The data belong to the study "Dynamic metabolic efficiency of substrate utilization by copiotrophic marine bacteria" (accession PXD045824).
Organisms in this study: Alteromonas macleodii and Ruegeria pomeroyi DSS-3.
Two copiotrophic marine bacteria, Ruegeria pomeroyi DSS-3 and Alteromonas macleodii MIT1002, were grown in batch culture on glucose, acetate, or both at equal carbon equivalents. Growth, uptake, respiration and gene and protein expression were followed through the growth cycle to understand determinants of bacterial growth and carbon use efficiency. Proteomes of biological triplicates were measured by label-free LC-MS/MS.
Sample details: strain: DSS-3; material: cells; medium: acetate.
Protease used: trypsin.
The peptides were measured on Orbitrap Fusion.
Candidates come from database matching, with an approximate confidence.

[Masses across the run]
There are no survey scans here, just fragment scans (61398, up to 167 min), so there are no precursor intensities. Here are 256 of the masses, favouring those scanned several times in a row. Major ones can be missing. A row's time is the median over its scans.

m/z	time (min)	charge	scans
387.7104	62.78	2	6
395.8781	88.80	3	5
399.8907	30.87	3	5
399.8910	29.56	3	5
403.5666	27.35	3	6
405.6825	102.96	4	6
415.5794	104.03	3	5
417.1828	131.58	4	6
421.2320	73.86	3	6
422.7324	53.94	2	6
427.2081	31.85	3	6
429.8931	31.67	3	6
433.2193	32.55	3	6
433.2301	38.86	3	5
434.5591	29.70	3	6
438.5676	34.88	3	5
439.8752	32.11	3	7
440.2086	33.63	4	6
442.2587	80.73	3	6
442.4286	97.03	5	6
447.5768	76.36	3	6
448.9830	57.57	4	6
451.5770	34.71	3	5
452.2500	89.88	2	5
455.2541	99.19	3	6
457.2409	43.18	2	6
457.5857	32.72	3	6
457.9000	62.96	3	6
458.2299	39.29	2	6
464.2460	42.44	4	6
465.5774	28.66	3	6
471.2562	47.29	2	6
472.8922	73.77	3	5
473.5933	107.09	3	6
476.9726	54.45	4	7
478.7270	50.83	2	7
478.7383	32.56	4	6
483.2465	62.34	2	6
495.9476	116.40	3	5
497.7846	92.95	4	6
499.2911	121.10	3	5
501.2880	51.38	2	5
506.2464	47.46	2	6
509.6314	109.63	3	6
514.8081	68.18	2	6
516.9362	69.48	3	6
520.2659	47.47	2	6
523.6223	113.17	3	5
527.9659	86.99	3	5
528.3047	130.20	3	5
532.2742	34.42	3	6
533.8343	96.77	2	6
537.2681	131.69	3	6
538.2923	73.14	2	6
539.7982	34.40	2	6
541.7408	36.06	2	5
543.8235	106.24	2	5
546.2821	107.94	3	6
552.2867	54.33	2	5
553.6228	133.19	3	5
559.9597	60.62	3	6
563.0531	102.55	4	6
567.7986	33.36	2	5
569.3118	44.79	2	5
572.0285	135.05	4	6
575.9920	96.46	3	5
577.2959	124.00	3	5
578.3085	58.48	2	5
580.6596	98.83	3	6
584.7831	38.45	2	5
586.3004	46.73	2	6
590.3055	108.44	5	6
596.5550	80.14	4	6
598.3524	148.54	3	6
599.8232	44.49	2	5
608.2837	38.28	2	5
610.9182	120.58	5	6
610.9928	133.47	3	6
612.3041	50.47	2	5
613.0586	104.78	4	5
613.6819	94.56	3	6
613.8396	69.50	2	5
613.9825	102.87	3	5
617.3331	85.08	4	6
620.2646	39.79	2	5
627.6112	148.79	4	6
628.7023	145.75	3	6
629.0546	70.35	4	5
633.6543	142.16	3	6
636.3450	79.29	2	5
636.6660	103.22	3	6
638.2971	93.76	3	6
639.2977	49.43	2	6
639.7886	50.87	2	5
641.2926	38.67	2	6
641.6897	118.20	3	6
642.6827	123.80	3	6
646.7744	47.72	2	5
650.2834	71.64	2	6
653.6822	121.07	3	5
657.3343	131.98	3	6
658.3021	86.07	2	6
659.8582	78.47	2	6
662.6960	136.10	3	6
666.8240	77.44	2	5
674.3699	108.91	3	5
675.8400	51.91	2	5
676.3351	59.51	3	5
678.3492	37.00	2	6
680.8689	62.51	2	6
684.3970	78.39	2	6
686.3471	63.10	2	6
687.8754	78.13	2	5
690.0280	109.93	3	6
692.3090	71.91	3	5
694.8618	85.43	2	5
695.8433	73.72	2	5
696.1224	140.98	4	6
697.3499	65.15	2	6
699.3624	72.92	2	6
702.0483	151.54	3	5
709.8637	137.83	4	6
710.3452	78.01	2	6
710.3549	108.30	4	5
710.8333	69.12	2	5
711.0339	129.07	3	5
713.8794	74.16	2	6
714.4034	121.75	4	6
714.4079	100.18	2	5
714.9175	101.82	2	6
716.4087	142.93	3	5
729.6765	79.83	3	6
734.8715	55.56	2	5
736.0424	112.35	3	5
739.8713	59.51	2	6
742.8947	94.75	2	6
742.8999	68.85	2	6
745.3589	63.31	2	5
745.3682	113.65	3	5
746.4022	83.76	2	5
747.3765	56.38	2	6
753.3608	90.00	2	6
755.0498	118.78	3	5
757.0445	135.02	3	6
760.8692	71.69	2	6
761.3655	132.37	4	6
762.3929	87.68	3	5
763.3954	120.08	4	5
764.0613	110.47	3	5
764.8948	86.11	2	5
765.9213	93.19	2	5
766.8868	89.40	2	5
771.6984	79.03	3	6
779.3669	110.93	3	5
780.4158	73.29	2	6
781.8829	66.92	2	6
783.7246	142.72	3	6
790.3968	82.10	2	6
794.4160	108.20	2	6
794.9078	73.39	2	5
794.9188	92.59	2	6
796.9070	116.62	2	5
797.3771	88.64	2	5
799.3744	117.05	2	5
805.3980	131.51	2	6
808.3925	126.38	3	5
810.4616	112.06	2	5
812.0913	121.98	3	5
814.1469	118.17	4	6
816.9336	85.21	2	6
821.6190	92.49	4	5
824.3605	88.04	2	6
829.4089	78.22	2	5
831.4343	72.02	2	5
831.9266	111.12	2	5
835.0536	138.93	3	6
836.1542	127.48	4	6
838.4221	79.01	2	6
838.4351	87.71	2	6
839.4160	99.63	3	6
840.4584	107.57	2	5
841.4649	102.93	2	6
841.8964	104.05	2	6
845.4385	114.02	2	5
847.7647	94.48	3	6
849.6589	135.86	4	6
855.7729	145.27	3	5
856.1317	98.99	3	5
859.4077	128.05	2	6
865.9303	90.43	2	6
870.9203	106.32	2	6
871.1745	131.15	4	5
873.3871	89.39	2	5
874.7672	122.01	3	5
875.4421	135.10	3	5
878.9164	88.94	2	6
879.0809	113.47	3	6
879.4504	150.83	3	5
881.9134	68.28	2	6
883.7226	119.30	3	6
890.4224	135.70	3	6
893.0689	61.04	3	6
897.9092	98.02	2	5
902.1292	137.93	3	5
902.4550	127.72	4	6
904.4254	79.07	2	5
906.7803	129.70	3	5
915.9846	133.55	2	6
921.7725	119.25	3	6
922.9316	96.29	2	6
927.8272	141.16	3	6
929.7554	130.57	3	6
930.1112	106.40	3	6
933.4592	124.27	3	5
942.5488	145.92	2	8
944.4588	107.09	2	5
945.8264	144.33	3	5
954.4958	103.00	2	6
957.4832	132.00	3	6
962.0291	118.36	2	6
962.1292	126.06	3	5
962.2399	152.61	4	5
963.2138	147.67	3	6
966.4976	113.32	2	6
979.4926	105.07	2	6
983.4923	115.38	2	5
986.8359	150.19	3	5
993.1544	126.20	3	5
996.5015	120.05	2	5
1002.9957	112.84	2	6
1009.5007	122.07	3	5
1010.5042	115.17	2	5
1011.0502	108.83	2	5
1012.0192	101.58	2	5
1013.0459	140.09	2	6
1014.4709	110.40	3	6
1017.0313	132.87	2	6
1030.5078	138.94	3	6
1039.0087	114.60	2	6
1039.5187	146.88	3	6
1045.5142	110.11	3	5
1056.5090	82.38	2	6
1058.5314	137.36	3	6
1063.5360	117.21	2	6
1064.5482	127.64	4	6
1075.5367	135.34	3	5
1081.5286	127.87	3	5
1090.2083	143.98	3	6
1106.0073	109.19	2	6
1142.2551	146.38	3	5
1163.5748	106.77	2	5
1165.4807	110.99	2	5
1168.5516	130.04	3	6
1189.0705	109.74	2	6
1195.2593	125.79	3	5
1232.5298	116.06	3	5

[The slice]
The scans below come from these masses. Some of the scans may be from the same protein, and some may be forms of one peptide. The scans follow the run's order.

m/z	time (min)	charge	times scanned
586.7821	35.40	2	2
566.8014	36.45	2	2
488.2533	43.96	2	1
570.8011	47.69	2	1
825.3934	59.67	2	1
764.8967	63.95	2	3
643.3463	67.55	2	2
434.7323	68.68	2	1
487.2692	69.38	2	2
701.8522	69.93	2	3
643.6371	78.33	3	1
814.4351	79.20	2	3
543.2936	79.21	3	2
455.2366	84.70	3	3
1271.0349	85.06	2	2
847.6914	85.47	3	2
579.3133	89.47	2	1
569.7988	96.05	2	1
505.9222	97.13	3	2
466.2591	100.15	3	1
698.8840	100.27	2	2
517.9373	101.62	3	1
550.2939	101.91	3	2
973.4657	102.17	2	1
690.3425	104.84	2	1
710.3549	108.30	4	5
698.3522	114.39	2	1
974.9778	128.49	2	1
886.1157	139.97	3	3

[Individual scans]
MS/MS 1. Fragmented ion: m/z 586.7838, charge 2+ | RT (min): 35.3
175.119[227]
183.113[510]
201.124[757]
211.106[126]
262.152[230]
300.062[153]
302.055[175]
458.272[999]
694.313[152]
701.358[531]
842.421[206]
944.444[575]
Peak labels: 175.119: y1, 262.152: y2, 458.272: y4, 701.358: y6, 944.444: y9, 211.106: b2-18, 201.124: a2
Match: EVDGANEPVSR (prob. 0.90)

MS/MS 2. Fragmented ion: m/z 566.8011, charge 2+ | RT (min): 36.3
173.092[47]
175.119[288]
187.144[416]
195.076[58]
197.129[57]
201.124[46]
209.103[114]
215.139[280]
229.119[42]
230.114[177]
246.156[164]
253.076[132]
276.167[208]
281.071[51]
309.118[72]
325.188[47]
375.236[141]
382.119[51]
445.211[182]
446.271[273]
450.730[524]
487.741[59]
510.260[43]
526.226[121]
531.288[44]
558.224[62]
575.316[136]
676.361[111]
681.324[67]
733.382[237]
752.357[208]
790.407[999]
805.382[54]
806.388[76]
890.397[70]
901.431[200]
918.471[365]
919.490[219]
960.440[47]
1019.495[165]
Peak labels: 175.119: y1, 276.167: y2, 375.236: y3, 446.271: y4, 575.316: y5, 676.361: y6, 733.382: y7, 790.407: y8, 918.471: y9, 510.260: y10(2+), 215.139: b2, 901.431: y9-17, 450.730: y9-18(2+), 197.129: b2-18, 325.188: b3-18, 187.144: a2, 201.124: int(VT), 230.114: int(TQ)
Match: ITQGGTEAVTR (prob. 0.99)

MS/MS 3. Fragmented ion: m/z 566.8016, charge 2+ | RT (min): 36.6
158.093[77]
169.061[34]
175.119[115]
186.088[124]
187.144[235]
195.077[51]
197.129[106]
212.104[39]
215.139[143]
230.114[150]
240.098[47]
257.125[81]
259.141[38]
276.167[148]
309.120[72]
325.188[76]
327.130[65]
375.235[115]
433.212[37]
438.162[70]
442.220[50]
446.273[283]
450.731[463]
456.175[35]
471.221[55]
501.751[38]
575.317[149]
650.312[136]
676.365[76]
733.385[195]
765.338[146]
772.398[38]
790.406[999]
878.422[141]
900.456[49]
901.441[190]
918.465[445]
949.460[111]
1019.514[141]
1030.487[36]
The same precursor as scan 2 and at about the same time. Recurring here: that scan's y2, y3, y4, y5, y6, y7, y8 and y9.
Peak labels: 175.119: y1, 276.167: y2, 375.235: y3, 446.273: y4, 575.317: y5, 676.365: y6, 733.385: y7, 790.406: y8, 918.465: y9, 1019.514: y10, 215.139: b2, 158.093: y1-17, 259.141: y2-17, 772.398: y8-18, 900.456: y9-18, 901.441: y9-17, 450.731: y9-18(2+), 501.751: y10-17(2+), 197.129: b2-18, 325.188: b3-18, 187.144: a2, 212.104: int(TQ-18), 230.114: int(TQ)
Match: ITQGGTEAVTR (prob. 0.99)
Probable second peptide in the scan: NAALDGSETTR, charge 2, m/z 567.77; its peaks: 186.088: b2, 257.125: b3, 650.312: y6, 765.338: y7, 878.422: y8, 949.460: y9

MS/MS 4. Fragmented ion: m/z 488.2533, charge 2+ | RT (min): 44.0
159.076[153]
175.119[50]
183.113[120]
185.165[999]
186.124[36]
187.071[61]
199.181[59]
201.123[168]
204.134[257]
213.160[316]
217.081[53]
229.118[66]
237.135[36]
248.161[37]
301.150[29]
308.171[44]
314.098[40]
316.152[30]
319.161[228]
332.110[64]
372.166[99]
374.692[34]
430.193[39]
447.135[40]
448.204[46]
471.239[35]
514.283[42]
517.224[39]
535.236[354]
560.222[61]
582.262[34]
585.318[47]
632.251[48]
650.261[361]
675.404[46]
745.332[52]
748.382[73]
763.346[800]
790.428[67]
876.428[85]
Peak labels: 204.134: y2, 319.161: y3, 448.204: y4, 535.236: y5, 650.261: y6, 763.346: y7, 876.428: y8, 213.160: b2, 186.124: y2-18, 301.150: y3-18, 430.193: y4-18, 517.224: y5-18, 632.251: y6-18, 745.332: y7-18, 185.165: a2, 201.123: int(ID-28), 217.081: int(SE), 229.118: int(ID), 314.098: int(DSE-18), 316.152: int(IDS), 332.110: int(DSE), 447.135: int(DSED)
Match: VIIDSEDGK (prob. 0.99)

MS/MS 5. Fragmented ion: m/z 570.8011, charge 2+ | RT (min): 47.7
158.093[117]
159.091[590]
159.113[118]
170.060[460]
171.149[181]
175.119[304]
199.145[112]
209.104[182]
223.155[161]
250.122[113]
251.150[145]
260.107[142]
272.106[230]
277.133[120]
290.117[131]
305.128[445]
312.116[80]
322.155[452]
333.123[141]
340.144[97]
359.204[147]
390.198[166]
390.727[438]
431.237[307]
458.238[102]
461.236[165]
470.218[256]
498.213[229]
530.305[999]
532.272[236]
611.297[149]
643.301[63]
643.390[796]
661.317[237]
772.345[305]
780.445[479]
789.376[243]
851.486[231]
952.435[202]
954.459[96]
Peak labels: 175.119: y1, 431.237: y4, 530.305: y5, 643.390: y6, 780.445: y7, 390.727: y7(2+), 851.486: y8, 290.117: b3, 498.213: b5, 611.297: b6, 158.093: y1-17, 272.106: b3-18, 470.218: a5, 209.104: int(AH), 223.155: int(HI-28), 251.150: int(HI), 340.144: int(MAH)
Match: ASMAHIVAQGR (prob. 0.99)
Probable second peptide in the scan: WYQEAANEK, charge 2, m/z 569.76; its peaks: 390.198: y3, 461.236: y4, 532.272: y5, 661.317: y6, 789.376: y7, 952.435: y8

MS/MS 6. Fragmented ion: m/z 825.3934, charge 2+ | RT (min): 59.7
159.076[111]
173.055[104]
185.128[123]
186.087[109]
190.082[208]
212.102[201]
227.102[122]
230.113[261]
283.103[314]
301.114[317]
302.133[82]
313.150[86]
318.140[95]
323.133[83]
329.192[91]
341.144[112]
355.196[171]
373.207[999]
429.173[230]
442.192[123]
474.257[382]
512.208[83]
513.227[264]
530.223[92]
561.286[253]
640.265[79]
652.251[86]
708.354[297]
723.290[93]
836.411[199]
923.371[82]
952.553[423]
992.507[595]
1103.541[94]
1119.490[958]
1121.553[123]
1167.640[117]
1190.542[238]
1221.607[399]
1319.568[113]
Peak labels: 373.207: y3, 474.257: y4, 561.286: y5, 708.354: y6, 836.411: y7, 992.507: y9, 1221.607: y11, 173.055: b2, 301.114: b3, 429.173: b4, 530.223: b5, 355.196: y3-18, 1103.541: y10-17, 283.103: b3-18, 512.208: b5-18, 640.265: b6-18, 186.087: int(GQ), 212.102: int(QT-18), 227.102: int(PE), 230.113: int(QT)
Match: DGQQTQGVQFSTPEK (prob. 0.99)

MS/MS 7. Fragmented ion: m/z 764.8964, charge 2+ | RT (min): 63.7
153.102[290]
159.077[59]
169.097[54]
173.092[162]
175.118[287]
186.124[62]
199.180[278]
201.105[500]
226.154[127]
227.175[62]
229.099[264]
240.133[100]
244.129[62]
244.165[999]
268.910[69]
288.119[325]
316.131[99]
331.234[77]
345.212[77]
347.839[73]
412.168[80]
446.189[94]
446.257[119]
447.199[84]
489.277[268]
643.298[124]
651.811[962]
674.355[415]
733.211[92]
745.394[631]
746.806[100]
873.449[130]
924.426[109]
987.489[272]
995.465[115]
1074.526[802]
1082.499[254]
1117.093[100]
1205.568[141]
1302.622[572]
Peak labels: 175.118: y1, 489.277: y4, 674.355: y6, 745.394: y7, 873.449: y8, 987.489: y9, 1074.526: y10, 1205.568: y11, 1302.622: y12, 651.811: y12(2+), 227.175: b2, 643.298: y12-17(2+), 199.180: a2, 201.105: int(PM-28), 229.099: int(PM), 316.131: int(PMS)
Match: IIPMSNQAGQSNLR (prob. 0.99)

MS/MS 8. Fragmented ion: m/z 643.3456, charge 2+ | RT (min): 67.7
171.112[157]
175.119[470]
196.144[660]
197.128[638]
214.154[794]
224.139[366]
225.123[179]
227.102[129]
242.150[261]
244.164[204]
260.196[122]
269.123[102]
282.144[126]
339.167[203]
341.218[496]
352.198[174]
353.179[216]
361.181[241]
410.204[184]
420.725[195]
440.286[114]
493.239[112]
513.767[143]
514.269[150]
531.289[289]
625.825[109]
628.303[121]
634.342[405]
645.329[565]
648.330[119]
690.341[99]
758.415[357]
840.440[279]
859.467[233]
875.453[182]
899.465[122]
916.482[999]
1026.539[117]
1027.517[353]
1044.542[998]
Peak labels: 175.119: y1, 361.181: y3, 531.289: y5, 645.329: y6, 758.415: y7, 859.467: y8, 916.482: y9, 1044.542: y10, 242.150: b2, 628.303: y6-17, 899.465: y9-17, 1026.539: y10-18, 1027.517: y10-17, 513.767: y10-18(2+), 224.139: b2-18, 225.123: b2-17, 352.198: b3-18, 353.179: b3-17, 410.204: b4-17, 214.154: a2, 634.342: prec-18(2+), 171.112: int(GL), 514.269: y10-18(2+) isotope
Match: QIQGTLNGLGER (prob. 0.99)

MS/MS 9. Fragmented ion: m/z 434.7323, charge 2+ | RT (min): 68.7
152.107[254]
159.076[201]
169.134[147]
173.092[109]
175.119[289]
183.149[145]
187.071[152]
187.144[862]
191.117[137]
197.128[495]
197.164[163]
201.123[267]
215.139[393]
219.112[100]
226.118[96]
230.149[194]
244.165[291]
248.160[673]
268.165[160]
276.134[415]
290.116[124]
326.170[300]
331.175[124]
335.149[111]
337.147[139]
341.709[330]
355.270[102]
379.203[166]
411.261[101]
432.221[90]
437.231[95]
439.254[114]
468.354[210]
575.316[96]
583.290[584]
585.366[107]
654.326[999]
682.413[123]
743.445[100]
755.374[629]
Peak labels: 248.160: y2, 379.203: y3, 583.290: y5, 654.326: y6, 755.374: y7, 215.139: b2, 230.149: y2-18, 197.128: b2-18, 268.165: b3-18, 187.144: a2, 173.092: int(TA), 191.117: int(AF-28), 219.112: int(AF), 276.134: int(AFG), 290.116: int(GMT)
Match: LTAFGMTK (prob. 0.99)

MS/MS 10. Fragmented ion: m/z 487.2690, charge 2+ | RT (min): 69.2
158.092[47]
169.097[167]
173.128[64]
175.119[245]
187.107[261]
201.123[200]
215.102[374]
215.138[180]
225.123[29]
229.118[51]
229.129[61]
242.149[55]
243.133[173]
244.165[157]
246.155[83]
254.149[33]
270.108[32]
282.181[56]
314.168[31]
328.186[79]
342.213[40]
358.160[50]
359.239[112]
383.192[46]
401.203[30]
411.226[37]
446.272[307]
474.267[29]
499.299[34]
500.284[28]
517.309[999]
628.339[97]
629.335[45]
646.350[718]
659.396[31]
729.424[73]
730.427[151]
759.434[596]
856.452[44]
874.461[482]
Peak labels: 175.119: y1, 246.155: y2, 359.239: y3, 446.272: y4, 517.309: y5, 646.350: y6, 759.434: y7, 874.461: y8, 215.102: b2, 328.186: b3, 158.092: y1-17, 229.129: y2-17, 342.213: y3-17, 499.299: y5-18, 500.284: y5-17, 628.339: y6-18, 856.452: y8-18, 187.107: a2, 173.128: int(SI-28), 201.123: int(SI), 215.138: int(LE-28), 225.123: int(LE-18), 229.118: int(DL), 243.133: int(LE), 314.168: int(LEA), 358.160: int(DLE), 401.203: int(LEAS)
Match: VDLEASIAR (prob. 0.99)

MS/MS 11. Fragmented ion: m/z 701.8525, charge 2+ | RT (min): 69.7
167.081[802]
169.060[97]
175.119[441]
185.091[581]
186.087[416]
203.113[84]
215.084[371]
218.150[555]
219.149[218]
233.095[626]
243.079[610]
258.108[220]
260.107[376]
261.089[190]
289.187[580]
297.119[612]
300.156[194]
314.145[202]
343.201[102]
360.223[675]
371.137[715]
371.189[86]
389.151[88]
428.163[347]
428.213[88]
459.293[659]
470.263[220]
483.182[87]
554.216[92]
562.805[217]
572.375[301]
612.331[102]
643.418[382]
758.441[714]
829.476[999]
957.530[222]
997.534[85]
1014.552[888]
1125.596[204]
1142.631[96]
Peak labels: 218.150: y2, 289.187: y3, 360.223: y4, 459.293: y5, 572.375: y6, 643.418: y7, 758.441: y8, 829.476: y9, 957.530: y10, 1014.552: y11, 261.089: b2, 389.151: b3, 343.201: y4-17, 470.263: y10-18(2+), 997.534: y11-17, 1125.596: y12-17, 562.805: y12-18(2+), 243.079: b2-18, 371.137: b3-18, 428.163: b4-18, 233.095: a2, 186.087: int(QG), 258.108: int(ADA), 260.107: int(MQ), 300.156: int(DAI), 314.145: int(QGQ)
Match: EMQGQADAIVAAAK (prob. 0.99)

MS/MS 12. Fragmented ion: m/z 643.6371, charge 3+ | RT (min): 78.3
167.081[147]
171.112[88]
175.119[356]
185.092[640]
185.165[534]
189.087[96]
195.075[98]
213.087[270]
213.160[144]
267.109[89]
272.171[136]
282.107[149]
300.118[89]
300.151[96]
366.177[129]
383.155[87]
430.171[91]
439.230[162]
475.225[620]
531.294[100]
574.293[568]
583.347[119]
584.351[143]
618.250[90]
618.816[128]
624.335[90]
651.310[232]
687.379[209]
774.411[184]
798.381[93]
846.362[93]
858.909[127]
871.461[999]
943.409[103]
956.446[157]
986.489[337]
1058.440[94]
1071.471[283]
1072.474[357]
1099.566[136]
Peak labels: 175.119: y1, 475.225: y4, 574.293: y5, 687.379: y6, 774.411: y7, 871.461: y8, 986.489: y9, 1099.566: y10, 618.816: y11(2+), 858.909: y15(2+), 213.087: b2, 300.118: b3, 943.409: b8, 1058.440: b9, 195.075: b2-18, 282.107: b3-18, 383.155: b4-18, 185.092: a2, 189.087: int(ST), 267.109: int(EH), 366.177: int(HID), 430.171: int(YEH)
Match: DPSTYEHIDPSLVGNER (prob. 0.99)
Probable second peptide in the scan: VIDGTFPDYTR, charge 2, m/z 642.32; its peaks: 213.160: b2, 439.230: y3, 651.310: y5, 798.381: y6, 956.446: y8, 1071.471: y9

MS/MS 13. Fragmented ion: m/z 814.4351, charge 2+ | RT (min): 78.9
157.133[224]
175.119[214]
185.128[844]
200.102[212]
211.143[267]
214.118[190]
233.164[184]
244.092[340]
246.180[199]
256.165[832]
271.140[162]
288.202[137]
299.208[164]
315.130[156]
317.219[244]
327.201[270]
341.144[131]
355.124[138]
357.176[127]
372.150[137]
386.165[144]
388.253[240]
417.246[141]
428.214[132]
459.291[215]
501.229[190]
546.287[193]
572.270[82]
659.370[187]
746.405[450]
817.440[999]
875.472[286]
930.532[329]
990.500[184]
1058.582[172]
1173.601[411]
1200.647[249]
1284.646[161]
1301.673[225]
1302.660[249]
Peak labels: 246.180: y2, 317.219: y3, 388.253: y4, 459.291: y5, 659.370: y7, 746.405: y8, 817.440: y9, 930.532: y10, 1058.582: y11, 1173.601: y12, 1301.673: y13, 185.128: b2, 256.165: b3, 327.201: b4, 299.208: y3-18, 1284.646: y13-17, 157.133: a2, 200.102: int(AQ), 214.118: int(AAA), 244.092: int(QD), 271.140: int(AAQ), 315.130: int(AQD), 357.176: int(DQI), 372.150: int(QDQ), 386.165: int(AAQD), 428.214: int(DQIA)
Match: LAAAQDQIASAEAAAVK (prob. 0.99)

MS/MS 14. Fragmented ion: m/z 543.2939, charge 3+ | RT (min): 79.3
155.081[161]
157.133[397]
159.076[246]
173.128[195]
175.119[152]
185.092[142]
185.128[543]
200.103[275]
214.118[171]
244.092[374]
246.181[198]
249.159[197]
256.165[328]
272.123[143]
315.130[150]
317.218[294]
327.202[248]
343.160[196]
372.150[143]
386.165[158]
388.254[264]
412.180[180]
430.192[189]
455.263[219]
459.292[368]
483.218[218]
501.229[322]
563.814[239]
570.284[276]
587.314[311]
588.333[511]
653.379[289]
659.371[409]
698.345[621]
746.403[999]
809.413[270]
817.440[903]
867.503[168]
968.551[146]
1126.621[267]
The same neutral mass as scan 13, at another charge and at about the same time. Shared peaks include that scan's b4, y2, y3, y4, y5, y7, y8 and y9.
Peak labels: 246.181: y2, 317.218: y3, 388.254: y4, 459.292: y5, 588.333: y6, 659.371: y7, 746.403: y8, 817.440: y9, 587.314: y12(2+), 185.128: b2, 256.165: b3, 327.202: b4, 455.263: b5, 570.284: b6, 698.345: b7, 157.133: a2, 159.076: int(AS), 214.118: int(AAA), 244.092: int(QD), 272.123: int(AEA), 315.130: int(AQD), 343.160: int(AEAA), 372.150: int(QDQ), 386.165: int(AAQD)
Match: LAAAQDQIASAEAAAVK (prob. 0.99)
Probable second peptide in the scan: AGATTVSATTLHEIVR, charge 3, m/z 542.97; its peaks: 175.119: y1, 200.103: b3, 867.503: y7, 968.551: y8, 1126.621: y10

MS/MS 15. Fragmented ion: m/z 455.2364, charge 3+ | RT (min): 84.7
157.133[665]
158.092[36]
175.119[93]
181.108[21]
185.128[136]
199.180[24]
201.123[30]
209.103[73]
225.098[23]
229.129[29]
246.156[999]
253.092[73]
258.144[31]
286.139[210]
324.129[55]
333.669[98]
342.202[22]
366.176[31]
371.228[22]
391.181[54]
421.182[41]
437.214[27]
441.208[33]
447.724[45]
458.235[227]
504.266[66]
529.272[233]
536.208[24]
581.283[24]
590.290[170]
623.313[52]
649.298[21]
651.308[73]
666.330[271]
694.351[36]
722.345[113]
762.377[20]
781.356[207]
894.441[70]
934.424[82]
Peak labels: 175.119: y1, 246.156: y2, 458.235: y4, 529.272: y5, 666.330: y6, 333.669: y6(2+), 781.356: y7, 391.181: y7(2+), 894.441: y8, 447.724: y8(2+), 504.266: y9(2+), 590.290: y11(2+), 185.128: b2, 158.092: y1-17, 229.129: y2-17, 441.208: y4-17, 649.298: y6-17, 581.283: y11-18(2+), 157.133: a2, 181.108: int(HA-28), 209.103: int(HA), 225.098: int(DH-28), 253.092: int(DH), 286.139: int(LGD), 324.129: int(DHA), 342.202: int(DLL), 366.176: int(LDH), 421.182: int(DHAP), 437.214: int(LDHA)
Match: ALGDLLDHAPDAR (prob. 0.99)

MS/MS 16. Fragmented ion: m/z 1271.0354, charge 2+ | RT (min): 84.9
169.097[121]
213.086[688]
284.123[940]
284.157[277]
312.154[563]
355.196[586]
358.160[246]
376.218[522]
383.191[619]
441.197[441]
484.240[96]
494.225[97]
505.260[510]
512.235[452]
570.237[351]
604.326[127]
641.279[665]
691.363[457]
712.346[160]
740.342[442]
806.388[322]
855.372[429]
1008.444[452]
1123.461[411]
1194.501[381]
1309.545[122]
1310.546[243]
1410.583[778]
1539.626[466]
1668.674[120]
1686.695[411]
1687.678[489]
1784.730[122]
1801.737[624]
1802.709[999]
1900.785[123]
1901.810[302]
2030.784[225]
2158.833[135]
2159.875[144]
Peak labels: 376.218: y4, 505.260: y5, 604.326: y6, 691.363: y7, 806.388: y8, 1008.444: y10, 1123.461: y11, 1194.501: y12, 1309.545: y13, 1410.583: y14, 1539.626: y15, 1686.695: y16, 1801.737: y17, 1900.785: y18, 169.097: b2, 284.123: b3, 383.191: b4, 512.235: b5, 641.279: b6, 740.342: b7, 855.372: b8, 1668.674: y16-18, 494.225: b5-18, 355.196: a4, 484.240: a5, 712.346: a7, 213.086: int(PD), 312.154: int(PDV), 358.160: int(VEE), 441.197: int(PDVE), 570.237: int(PDVEE)
Match: APDVEEVDFETDADSDDSVEGTAK (prob. 0.99)

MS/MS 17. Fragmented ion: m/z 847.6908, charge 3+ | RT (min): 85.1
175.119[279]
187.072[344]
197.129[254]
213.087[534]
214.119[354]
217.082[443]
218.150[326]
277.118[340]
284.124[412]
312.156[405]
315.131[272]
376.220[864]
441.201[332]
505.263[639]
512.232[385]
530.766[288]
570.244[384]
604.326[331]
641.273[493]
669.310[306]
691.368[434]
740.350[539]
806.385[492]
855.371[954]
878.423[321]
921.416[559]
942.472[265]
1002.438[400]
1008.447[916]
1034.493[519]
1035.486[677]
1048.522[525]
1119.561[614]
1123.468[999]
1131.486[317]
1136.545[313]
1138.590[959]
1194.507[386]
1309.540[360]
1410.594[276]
The same neutral mass as scan 16, at another charge and at about the same time. Shared peaks include that scan's y6, y7, y8, y10, y11, y12, y13 and y14.
Peak labels: 218.150: y2, 376.220: y4, 505.263: y5, 604.326: y6, 691.368: y7, 806.385: y8, 921.416: y9, 1008.447: y10, 1123.468: y11, 1194.507: y12, 1309.540: y13, 1410.594: y14, 284.124: b3, 512.232: b5, 641.273: b6, 740.350: b7, 855.371: b8, 1002.438: b9, 1131.486: b10, 187.072: int(DA), 213.087: int(PD), 217.082: int(TD), 277.118: int(FE), 312.156: int(PDV), 441.201: int(PDVE), 570.244: int(PDVEE), 669.310: int(PDVEEV)
Match: APDVEEVDFETDADSDDSVEGTAK (prob. 0.98)

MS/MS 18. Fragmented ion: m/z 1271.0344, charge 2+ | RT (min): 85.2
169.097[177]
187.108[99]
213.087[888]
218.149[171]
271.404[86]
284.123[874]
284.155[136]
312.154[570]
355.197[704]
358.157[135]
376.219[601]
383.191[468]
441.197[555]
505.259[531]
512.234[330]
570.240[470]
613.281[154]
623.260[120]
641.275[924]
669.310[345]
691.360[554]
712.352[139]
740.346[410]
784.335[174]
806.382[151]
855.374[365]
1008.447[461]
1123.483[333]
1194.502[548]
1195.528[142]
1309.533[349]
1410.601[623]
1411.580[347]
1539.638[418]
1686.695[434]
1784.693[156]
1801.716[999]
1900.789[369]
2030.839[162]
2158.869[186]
Same precursor as scan 16 and at about the same time. The peaks in common include scan 16's y10, y11, y12, y13, y15, y16, y17 and y18.
Peak labels: 218.149: y2, 376.219: y4, 505.259: y5, 691.360: y7, 806.382: y8, 1008.447: y10, 1123.483: y11, 1194.502: y12, 1309.533: y13, 1539.638: y15, 1686.695: y16, 1801.716: y17, 1900.789: y18, 2158.869: y20, 169.097: b2, 284.123: b3, 383.191: b4, 512.234: b5, 641.275: b6, 740.346: b7, 855.374: b8, 1784.693: y17-17, 623.260: b6-18, 355.197: a4, 613.281: a6, 712.352: a7, 187.108: int(SV), 213.087: int(PD), 312.154: int(PDV), 358.157: int(VEE), 441.197: int(PDVE), 570.240: int(PDVEE), 669.310: int(PDVEEV)
Match: APDVEEVDFETDADSDDSVEGTAK (prob. 0.99)

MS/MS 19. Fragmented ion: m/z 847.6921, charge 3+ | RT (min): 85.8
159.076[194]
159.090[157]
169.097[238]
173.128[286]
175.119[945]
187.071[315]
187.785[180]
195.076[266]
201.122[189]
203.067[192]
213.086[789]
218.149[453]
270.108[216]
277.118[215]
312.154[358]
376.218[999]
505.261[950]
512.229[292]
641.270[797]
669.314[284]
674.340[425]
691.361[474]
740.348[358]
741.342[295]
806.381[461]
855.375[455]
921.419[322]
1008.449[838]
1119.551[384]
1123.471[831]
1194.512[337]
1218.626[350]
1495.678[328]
The same neutral mass as scan 18, at another charge. The peaks in common include that scan's y2, y4, y5, y7, y8, y10, y11 and y12.
Peak labels: 218.149: y2, 376.218: y4, 505.261: y5, 691.361: y7, 806.381: y8, 921.419: y9, 1008.449: y10, 1123.471: y11, 1194.512: y12, 169.097: b2, 512.229: b5, 641.270: b6, 740.348: b7, 855.375: b8, 201.122: y2-17, 674.340: y7-17, 159.076: int(GT), 187.071: int(DA), 203.067: int(DS), 213.086: int(PD), 277.118: int(FE), 312.154: int(PDV)
Match: APDVEEVDFETDADSDDSVEGTAK (prob. 0.99)

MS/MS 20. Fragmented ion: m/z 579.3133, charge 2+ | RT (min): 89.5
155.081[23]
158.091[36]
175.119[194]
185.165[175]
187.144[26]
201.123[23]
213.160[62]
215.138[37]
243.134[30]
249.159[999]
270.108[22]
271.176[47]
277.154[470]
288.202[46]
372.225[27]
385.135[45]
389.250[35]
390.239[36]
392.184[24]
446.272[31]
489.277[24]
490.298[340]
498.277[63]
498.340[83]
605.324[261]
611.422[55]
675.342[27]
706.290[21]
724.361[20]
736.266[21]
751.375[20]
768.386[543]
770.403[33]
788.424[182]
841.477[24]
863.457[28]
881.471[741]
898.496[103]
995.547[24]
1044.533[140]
Peak labels: 175.119: y1, 288.202: y2, 389.250: y3, 490.298: y4, 605.324: y5, 768.386: y6, 881.471: y7, 1044.533: y8, 277.154: b2, 390.239: b3, 158.091: y1-17, 271.176: y2-17, 863.457: y7-18, 372.225: b3-18, 249.159: a2, 187.144: int(TL-28), 215.138: int(TL), 392.184: int(LYD)
Match: LYLYDTTLR (prob. 0.99)

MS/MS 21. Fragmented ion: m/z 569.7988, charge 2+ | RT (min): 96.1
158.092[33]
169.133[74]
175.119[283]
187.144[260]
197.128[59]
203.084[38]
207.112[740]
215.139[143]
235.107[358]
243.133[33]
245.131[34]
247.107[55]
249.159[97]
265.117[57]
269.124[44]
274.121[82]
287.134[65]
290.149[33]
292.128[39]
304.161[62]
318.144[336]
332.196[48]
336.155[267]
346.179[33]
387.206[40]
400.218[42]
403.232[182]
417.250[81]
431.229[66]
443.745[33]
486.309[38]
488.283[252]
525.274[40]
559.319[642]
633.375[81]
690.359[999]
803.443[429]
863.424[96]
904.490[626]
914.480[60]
Peak labels: 175.119: y1, 304.161: y2, 488.283: y4, 559.319: y5, 690.359: y6, 803.443: y7, 904.490: y8, 235.107: b2, 336.155: b3, 158.092: y1-17, 287.134: y2-17, 400.218: y3-17, 443.745: y8-18(2+), 525.274: y9-18(2+), 318.144: b3-18, 431.229: b4-18, 207.112: a2, 187.144: int(TL-28), 197.128: int(TL-18), 203.084: int(MA), 215.139: int(TL), 243.133: int(IE), 245.131: int(LM), 247.107: int(YT-18), 265.117: int(YT), 274.121: int(MAA), 346.179: int(TLM), 387.206: int(LMAA)
Match: AYTLMAAIER (prob. 0.99)

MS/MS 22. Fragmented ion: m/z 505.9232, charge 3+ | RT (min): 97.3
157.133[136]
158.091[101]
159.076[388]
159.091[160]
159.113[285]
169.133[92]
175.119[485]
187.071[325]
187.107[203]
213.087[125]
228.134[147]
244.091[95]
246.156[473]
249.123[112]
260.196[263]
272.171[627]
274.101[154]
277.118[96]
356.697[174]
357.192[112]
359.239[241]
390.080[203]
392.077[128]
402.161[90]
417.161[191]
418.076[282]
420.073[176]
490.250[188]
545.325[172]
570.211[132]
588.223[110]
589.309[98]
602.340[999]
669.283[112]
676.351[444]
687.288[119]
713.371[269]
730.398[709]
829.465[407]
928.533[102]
Peak labels: 175.119: y1, 246.156: y2, 359.239: y3, 602.340: y5, 730.398: y6, 829.465: y7, 928.533: y8, 187.071: b2, 244.091: b3, 402.161: b5, 588.223: b7, 687.288: b8, 158.091: y1-17, 713.371: y6-17, 357.192: y6-17(2+), 570.211: b7-18, 669.283: b8-18, 159.076: a2, 228.134: int(VQ), 274.101: int(ASD), 159.091: immonium W
Match: GEGASDAVVQGWLAR (prob. 0.99)

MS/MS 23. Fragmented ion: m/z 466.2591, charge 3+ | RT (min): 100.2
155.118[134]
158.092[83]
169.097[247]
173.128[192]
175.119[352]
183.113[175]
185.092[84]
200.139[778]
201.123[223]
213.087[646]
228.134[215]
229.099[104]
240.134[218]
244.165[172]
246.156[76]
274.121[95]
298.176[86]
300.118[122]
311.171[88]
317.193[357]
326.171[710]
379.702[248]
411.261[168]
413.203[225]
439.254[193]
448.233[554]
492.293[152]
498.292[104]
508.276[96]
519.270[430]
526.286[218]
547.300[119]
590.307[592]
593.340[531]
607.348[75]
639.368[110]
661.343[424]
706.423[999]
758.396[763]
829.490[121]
Peak labels: 175.119: y1, 246.156: y2, 317.193: y3, 448.233: y4, 519.270: y5, 590.307: y6, 661.343: y7, 758.396: y8, 379.702: y8(2+), 201.123: b2, 298.176: b3, 413.203: b4, 526.286: b5, 639.368: b6, 158.092: y1-17, 183.113: b2-18, 508.276: b5-18, 173.128: a2, 498.292: a5, 169.097: int(PA), 185.092: int(SP), 213.087: int(PD), 240.134: int(PAA), 274.121: int(AAM), 300.118: int(SPD), 311.171: int(PAAA), 326.171: int(PDL), 439.254: int(PDLI), 607.348: int(PDLIPA)
Match: LSPDLIPAAAMAAR (prob. 0.99)

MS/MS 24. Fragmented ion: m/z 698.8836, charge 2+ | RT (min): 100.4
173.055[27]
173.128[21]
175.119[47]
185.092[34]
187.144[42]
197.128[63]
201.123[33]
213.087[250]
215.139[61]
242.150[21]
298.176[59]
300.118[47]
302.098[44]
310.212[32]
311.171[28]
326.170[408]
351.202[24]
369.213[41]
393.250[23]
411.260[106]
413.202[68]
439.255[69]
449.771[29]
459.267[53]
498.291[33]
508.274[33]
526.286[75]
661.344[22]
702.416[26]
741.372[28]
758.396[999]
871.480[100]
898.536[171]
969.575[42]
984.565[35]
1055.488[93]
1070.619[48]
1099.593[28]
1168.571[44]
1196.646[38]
The same neutral mass as scan 23, in a different charge state and at about the same time. Shared peaks include scan 23's b2, b3, b4, b5, y1, y7 and y8.
Peak labels: 175.119: y1, 661.344: y7, 758.396: y8, 871.480: y9, 984.565: y10, 1099.593: y11, 1196.646: y12, 201.123: b2, 298.176: b3, 413.202: b4, 526.286: b5, 741.372: y8-17, 508.274: b5-18, 173.128: a2, 498.291: a5, 185.092: int(SP), 213.087: int(PD), 300.118: int(SPD), 311.171: int(PAAA), 326.170: int(PDL), 439.255: int(PDLI)
Match: LSPDLIPAAAMAAR (prob. 0.99)
Probable second peptide in the scan: DGEAASFGGHIGYNFDLGNR, charge 3, m/z 699.65; its peaks: 173.055: b2, 302.098: b3, 459.267: y4, 1055.488: y9, 1168.571: y10

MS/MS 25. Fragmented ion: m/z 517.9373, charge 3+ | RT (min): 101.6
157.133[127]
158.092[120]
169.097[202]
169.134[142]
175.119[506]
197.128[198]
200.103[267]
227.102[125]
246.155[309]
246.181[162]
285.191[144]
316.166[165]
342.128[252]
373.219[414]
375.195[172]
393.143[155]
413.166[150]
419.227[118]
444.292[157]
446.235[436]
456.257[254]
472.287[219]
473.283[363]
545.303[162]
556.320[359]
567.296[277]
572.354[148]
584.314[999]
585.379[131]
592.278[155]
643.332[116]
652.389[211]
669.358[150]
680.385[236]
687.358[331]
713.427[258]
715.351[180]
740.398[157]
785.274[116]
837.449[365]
Peak labels: 246.181: y2, 669.358: y5, 740.398: y6, 837.449: y7, 419.227: y7(2+), 456.257: b4, 584.314: b5, 715.351: b6, 567.296: b5-17, 556.320: a5, 687.358: a6, 316.166: int(PAF), 592.278: int(PAFFE)
Match: RELGQMPAFFEVK (prob. 0.99)
Probable second peptide in the scan: AAGLPEDAIQLVPTR, charge 3, m/z 517.62; its peaks: 175.119: y1, 200.103: b3, 373.219: y3, 472.287: y4, 713.427: y6

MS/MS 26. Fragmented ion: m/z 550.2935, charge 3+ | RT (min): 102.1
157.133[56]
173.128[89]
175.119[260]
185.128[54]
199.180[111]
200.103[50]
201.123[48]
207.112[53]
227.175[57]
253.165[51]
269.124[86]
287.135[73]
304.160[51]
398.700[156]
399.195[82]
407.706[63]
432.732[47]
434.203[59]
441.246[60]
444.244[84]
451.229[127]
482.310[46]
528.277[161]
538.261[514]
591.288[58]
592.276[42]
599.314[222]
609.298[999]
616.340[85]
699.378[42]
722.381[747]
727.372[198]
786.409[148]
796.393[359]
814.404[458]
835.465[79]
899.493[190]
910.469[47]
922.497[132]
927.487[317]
Peak labels: 175.119: y1, 304.160: y2, 451.229: y3, 538.261: y4, 609.298: y5, 722.381: y6, 835.465: y7, 922.497: y8, 528.277: b4, 599.314: b5, 727.372: b6, 814.404: b7, 407.706: b7(2+), 927.487: b8, 287.135: y2-17, 434.203: y3-17, 591.288: y5-18, 592.276: y5-17, 253.165: b2-17, 796.393: b7-18, 398.700: b7-18(2+), 399.195: b7-17(2+), 910.469: b8-17, 699.378: a6, 786.409: a7, 899.493: a8, 157.133: int(LA-28), 173.128: int(SL-28), 185.128: int(LA), 199.180: int(LL-28), 200.103: int(AQ), 201.123: int(SL), 227.175: int(LL)
Match: LREEAQSLLASFER (prob. 0.99)

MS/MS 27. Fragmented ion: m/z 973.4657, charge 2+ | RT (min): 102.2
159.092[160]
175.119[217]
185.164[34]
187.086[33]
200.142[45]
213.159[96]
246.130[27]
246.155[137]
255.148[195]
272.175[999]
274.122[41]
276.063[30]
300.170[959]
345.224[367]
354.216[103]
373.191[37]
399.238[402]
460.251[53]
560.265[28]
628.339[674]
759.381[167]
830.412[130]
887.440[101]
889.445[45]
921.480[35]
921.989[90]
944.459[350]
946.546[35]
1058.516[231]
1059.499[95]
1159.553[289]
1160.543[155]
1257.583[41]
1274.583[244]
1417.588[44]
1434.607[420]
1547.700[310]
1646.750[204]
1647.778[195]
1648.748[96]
Peak labels: 175.119: y1, 246.155: y2, 345.224: y3, 460.251: y4, 628.339: y6, 759.381: y7, 830.412: y8, 887.440: y9, 944.459: y10, 1058.516: y11, 1159.553: y12, 1274.583: y13, 1434.607: y14, 1547.700: y15, 1646.750: y16, 300.170: b2, 399.238: b3, 1059.499: b9, 1417.588: y14-17, 272.175: a2, 185.164: int(IV-28), 213.159: int(IV), 274.122: int(LC(+57.02)), 276.063: int(C(+57.02)D), 373.191: int(VLC(+57.02)), 159.092: immonium W
Match: WIVLC(+57.02)DTNGGAMPADVAR (prob. 0.99)

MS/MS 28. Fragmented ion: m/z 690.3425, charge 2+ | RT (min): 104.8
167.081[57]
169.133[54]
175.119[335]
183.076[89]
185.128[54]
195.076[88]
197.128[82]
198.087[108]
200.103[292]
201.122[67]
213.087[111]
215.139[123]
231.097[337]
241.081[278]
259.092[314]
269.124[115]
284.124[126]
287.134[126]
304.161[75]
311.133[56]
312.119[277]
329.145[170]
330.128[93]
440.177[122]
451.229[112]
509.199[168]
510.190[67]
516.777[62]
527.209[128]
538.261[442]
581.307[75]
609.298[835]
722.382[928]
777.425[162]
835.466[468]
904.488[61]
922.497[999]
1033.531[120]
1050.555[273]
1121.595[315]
Relative to scan 26, this peptide measures about 269.19 Da lighter. Recurring here: scan 26's y1, y2, y3, y4, y5, y6, y7 and y8. Shifted by that mass: scan 26's b4 to 259.092 (b2 here), b5 to 330.128 (b3 here).
Peak labels: 175.119: y1, 304.161: y2, 451.229: y3, 538.261: y4, 609.298: y5, 722.382: y6, 835.466: y7, 922.497: y8, 1050.555: y9, 1121.595: y10, 259.092: b2, 330.128: b3, 287.134: y2-17, 904.488: y8-18, 1033.531: y9-17, 516.777: y9-18(2+), 241.081: b2-18, 312.119: b3-18, 440.177: b4-18, 527.209: b5-18, 231.097: a2, 185.128: int(LA), 200.103: int(AQ), 201.122: int(SL), 311.133: int(EAQ-18), 329.145: int(EAQ)
Match: EEAQSLLASFER (prob. 0.99)

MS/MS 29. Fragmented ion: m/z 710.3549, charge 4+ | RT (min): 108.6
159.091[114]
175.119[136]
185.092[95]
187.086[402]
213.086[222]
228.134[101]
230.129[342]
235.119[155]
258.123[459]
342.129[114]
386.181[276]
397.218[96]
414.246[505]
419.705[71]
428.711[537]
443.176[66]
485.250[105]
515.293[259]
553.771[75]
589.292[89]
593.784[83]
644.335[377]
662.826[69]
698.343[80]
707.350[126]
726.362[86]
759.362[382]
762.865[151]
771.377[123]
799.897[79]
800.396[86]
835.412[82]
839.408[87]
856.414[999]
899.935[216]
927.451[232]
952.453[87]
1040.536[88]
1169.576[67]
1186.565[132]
Peak labels: 175.119: y1, 414.246: y4, 515.293: y5, 644.335: y6, 759.362: y7, 856.414: y8, 428.711: y8(2+), 927.451: y9, 1040.536: y10, 1169.576: y11, 258.123: b2, 386.181: b3, 485.250: b4, 726.362: b13(2+), 799.897: b14(2+), 835.412: b15(2+), 899.935: b16(2+), 397.218: y4-17, 419.705: y8-18(2+), 230.129: a2, 185.092: int(PD-28), 213.086: int(PD), 228.134: int(QV), 235.119: int(PH), 342.129: int(PDE), 443.176: int(PDET), 159.091: immonium W, 800.396: b14(2+) isotope
Match: AWQVQPHPDLAHAFAEIAPDETPAAR (prob. 0.99)

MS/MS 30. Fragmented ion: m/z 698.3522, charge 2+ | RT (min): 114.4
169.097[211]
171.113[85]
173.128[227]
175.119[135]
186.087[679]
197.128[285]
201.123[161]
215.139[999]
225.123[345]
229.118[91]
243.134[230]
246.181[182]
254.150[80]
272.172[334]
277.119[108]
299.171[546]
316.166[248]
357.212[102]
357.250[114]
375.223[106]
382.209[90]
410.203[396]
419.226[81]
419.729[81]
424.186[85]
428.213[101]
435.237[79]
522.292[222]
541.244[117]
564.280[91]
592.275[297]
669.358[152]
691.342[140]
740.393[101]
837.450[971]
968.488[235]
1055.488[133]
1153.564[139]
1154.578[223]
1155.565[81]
Compared with scan 25, this peptide measures about 156.10 Da lighter. Shared peaks include that scan's y2, y5, y6, y7 and y7(2+). Moved by the same mass: scan 25's b5 to 428.213 (b4 here).
Peak labels: 246.181: y2, 375.223: y3, 522.292: y4, 669.358: y5, 740.393: y6, 837.450: y7, 419.226: y7(2+), 968.488: y8, 1153.564: y10, 243.134: b2, 428.213: b4, 357.212: y3-18, 225.123: b2-18, 410.203: b4-18, 541.244: b5-18, 215.139: a2, 169.097: int(PA), 171.113: int(LG), 186.087: int(GQ), 201.123: int(EV-28), 229.118: int(EV), 277.119: int(FE), 299.171: int(LGQ), 316.166: int(PAF), 424.186: int(FFE), 592.275: int(PAFFE), 691.342: int(PAFFEV), 419.729: y7(2+) isotope
Match: ELGQMPAFFEVK (prob. 0.99)

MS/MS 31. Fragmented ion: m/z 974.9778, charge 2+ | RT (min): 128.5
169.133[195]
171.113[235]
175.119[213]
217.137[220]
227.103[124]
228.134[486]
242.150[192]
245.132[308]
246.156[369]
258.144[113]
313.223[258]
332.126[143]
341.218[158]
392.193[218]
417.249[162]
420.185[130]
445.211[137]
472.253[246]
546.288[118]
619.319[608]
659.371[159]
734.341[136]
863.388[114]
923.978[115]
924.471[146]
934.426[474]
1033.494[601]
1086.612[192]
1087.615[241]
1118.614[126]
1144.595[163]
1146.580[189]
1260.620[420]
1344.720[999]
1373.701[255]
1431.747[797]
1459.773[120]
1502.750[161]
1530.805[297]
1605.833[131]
Peak labels: 175.119: y1, 246.156: y2, 472.253: y4, 619.319: y5, 734.341: y6, 863.388: y7, 934.426: y8, 1033.494: y9, 1146.580: y10, 1260.620: y11, 1373.701: y12, 1502.750: y13, 245.132: b2, 217.137: a2, 227.103: int(PE), 332.126: int(MAE), 445.211: int(MAEL)
Match: LMMAELNIVAEDFPEAR (prob. 0.99)
Probable second peptide in the scan: AVGIFDSGLGGLTVLEAAQK, charge 2, m/z 973.53; its peaks: 171.113: b2, 228.134: b3, 341.218: b4, 546.288: y5, 659.371: y6, 1086.612: y11

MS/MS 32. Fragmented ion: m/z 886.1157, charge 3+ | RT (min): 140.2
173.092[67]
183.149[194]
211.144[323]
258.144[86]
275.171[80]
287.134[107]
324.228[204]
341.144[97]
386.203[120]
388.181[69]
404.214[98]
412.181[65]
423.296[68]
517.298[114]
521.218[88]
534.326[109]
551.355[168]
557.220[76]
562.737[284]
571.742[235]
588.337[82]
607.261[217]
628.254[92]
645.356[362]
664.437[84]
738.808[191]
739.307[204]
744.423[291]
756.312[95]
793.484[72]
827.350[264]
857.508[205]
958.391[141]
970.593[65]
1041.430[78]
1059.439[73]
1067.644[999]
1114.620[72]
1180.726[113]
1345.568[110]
Peak labels: 275.171: y2, 404.214: y3, 517.298: y4, 588.337: y5, 645.356: y6, 744.423: y7, 857.508: y8, 970.593: y9, 1067.644: y10, 534.326: y10(2+), 1180.726: y11, 412.181: b4, 628.254: b6, 756.312: b8, 827.350: b9, 958.391: b10, 1059.439: b11, 1345.568: b14, 258.144: y2-17, 386.203: y3-18, 1041.430: b11-18, 173.092: int(TA), 183.149: int(LP-28), 211.144: int(LP), 287.134: int(TAN), 324.228: int(LPL), 341.144: int(PQD), 388.181: int(TTAN), 423.296: int(PLIV), 551.355: int(PLIVGA), 557.220: int(PQDTD)
Match: APQDTDAGAMTTANMLPLIVGAIEQK (prob. 0.99)

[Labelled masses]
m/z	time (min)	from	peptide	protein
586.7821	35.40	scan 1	EVDGANEPVSR	HemY domain protein (Q5LLS0)
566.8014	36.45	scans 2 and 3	ITQGGTEAVTR	Citramalate synthase (Q5LRJ7)
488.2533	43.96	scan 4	VIIDSEDGK	Citramalate synthase (Q5LRJ7)
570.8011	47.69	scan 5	ASMAHIVAQGR	Citramalate synthase (Q5LRJ7)
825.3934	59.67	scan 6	DGQQTQGVQFSTPEK	Citramalate synthase (Q5LRJ7)
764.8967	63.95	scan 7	IIPMSNQAGQSNLR	Citramalate synthase (Q5LRJ7)
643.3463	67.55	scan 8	QIQGTLNGLGER	Citramalate synthase (Q5LRJ7)
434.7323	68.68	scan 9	LTAFGMTK	Citramalate synthase (Q5LRJ7)
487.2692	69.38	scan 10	VDLEASIAR	atpF
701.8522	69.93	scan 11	EMQGQADAIVAAAK	atpF
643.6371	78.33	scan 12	DPSTYEHIDPSLVGNER	Citramalate synthase (Q5LRJ7)
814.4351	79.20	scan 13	LAAAQDQIASAEAAAVK	atpF
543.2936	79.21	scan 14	LAAAQDQIASAEAAAVK	atpF
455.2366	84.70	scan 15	ALGDLLDHAPDAR	HemY domain protein (Q5LLS0)
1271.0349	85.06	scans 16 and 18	APDVEEVDFETDADSDDSVEGTAK	HemY domain protein (Q5LLS0)
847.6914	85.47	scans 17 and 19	APDVEEVDFETDADSDDSVEGTAK	HemY domain protein (Q5LLS0)
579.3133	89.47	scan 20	LYLYDTTLR	Citramalate synthase (Q5LRJ7)
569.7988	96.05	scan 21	AYTLMAAIER	HemY domain protein (Q5LLS0)
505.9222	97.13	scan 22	GEGASDAVVQGWLAR	HemY domain protein (Q5LLS0)
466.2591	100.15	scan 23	LSPDLIPAAAMAAR	HemY domain protein (Q5LLS0)
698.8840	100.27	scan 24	LSPDLIPAAAMAAR	HemY domain protein (Q5LLS0)
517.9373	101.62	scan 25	RELGQMPAFFEVK	Citramalate synthase (Q5LRJ7)
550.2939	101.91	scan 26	LREEAQSLLASFER	atpF
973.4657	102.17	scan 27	WIVLC(+57.02)DTNGGAMPADVAR	Citramalate synthase (Q5LRJ7)
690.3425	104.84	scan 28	EEAQSLLASFER	atpF
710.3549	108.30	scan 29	AWQVQPHPDLAHAFAEIAPDETPAAR	HemY domain protein (Q5LLS0)
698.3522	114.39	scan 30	ELGQMPAFFEVK	Citramalate synthase (Q5LRJ7)
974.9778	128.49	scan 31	LMMAELNIVAEDFPEAR	HemY domain protein (Q5LLS0)
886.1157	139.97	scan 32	APQDTDAGAMTTANMLPLIVGAIEQK	HemY domain protein (Q5LLS0)

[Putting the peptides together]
- Scans 1, 15, 16, 17, 18, 19, 21, 22, 23, 24, 29, 31 and 32: 9 peptides of HemY domain protein (SPO3851, Q5LLS0). These scans cover residues 264-277, 295-320, 339-355, 357-394 and 433-493 of its 493 residues.
- Scans 2, 3, 4, 5, 6, 7, 8, 9, 12, 20, 25, 27 and 30: 12 peptides of Citramalate synthase (SPO2130, Q5LRJ7). These scans cover residues 6-29, 69-76, 127-137, 171-188, 228-239, 315-345, 392-404 and 484-503 of its 544 residues.
- Scans 10, 11, 13, 14, 26 and 28: 5 peptides of ATP synthase subunit b (atpF, Q5LNH2). These scans cover residues 79-92, 96-109, 121-129 and 131-147 of its 190 residues.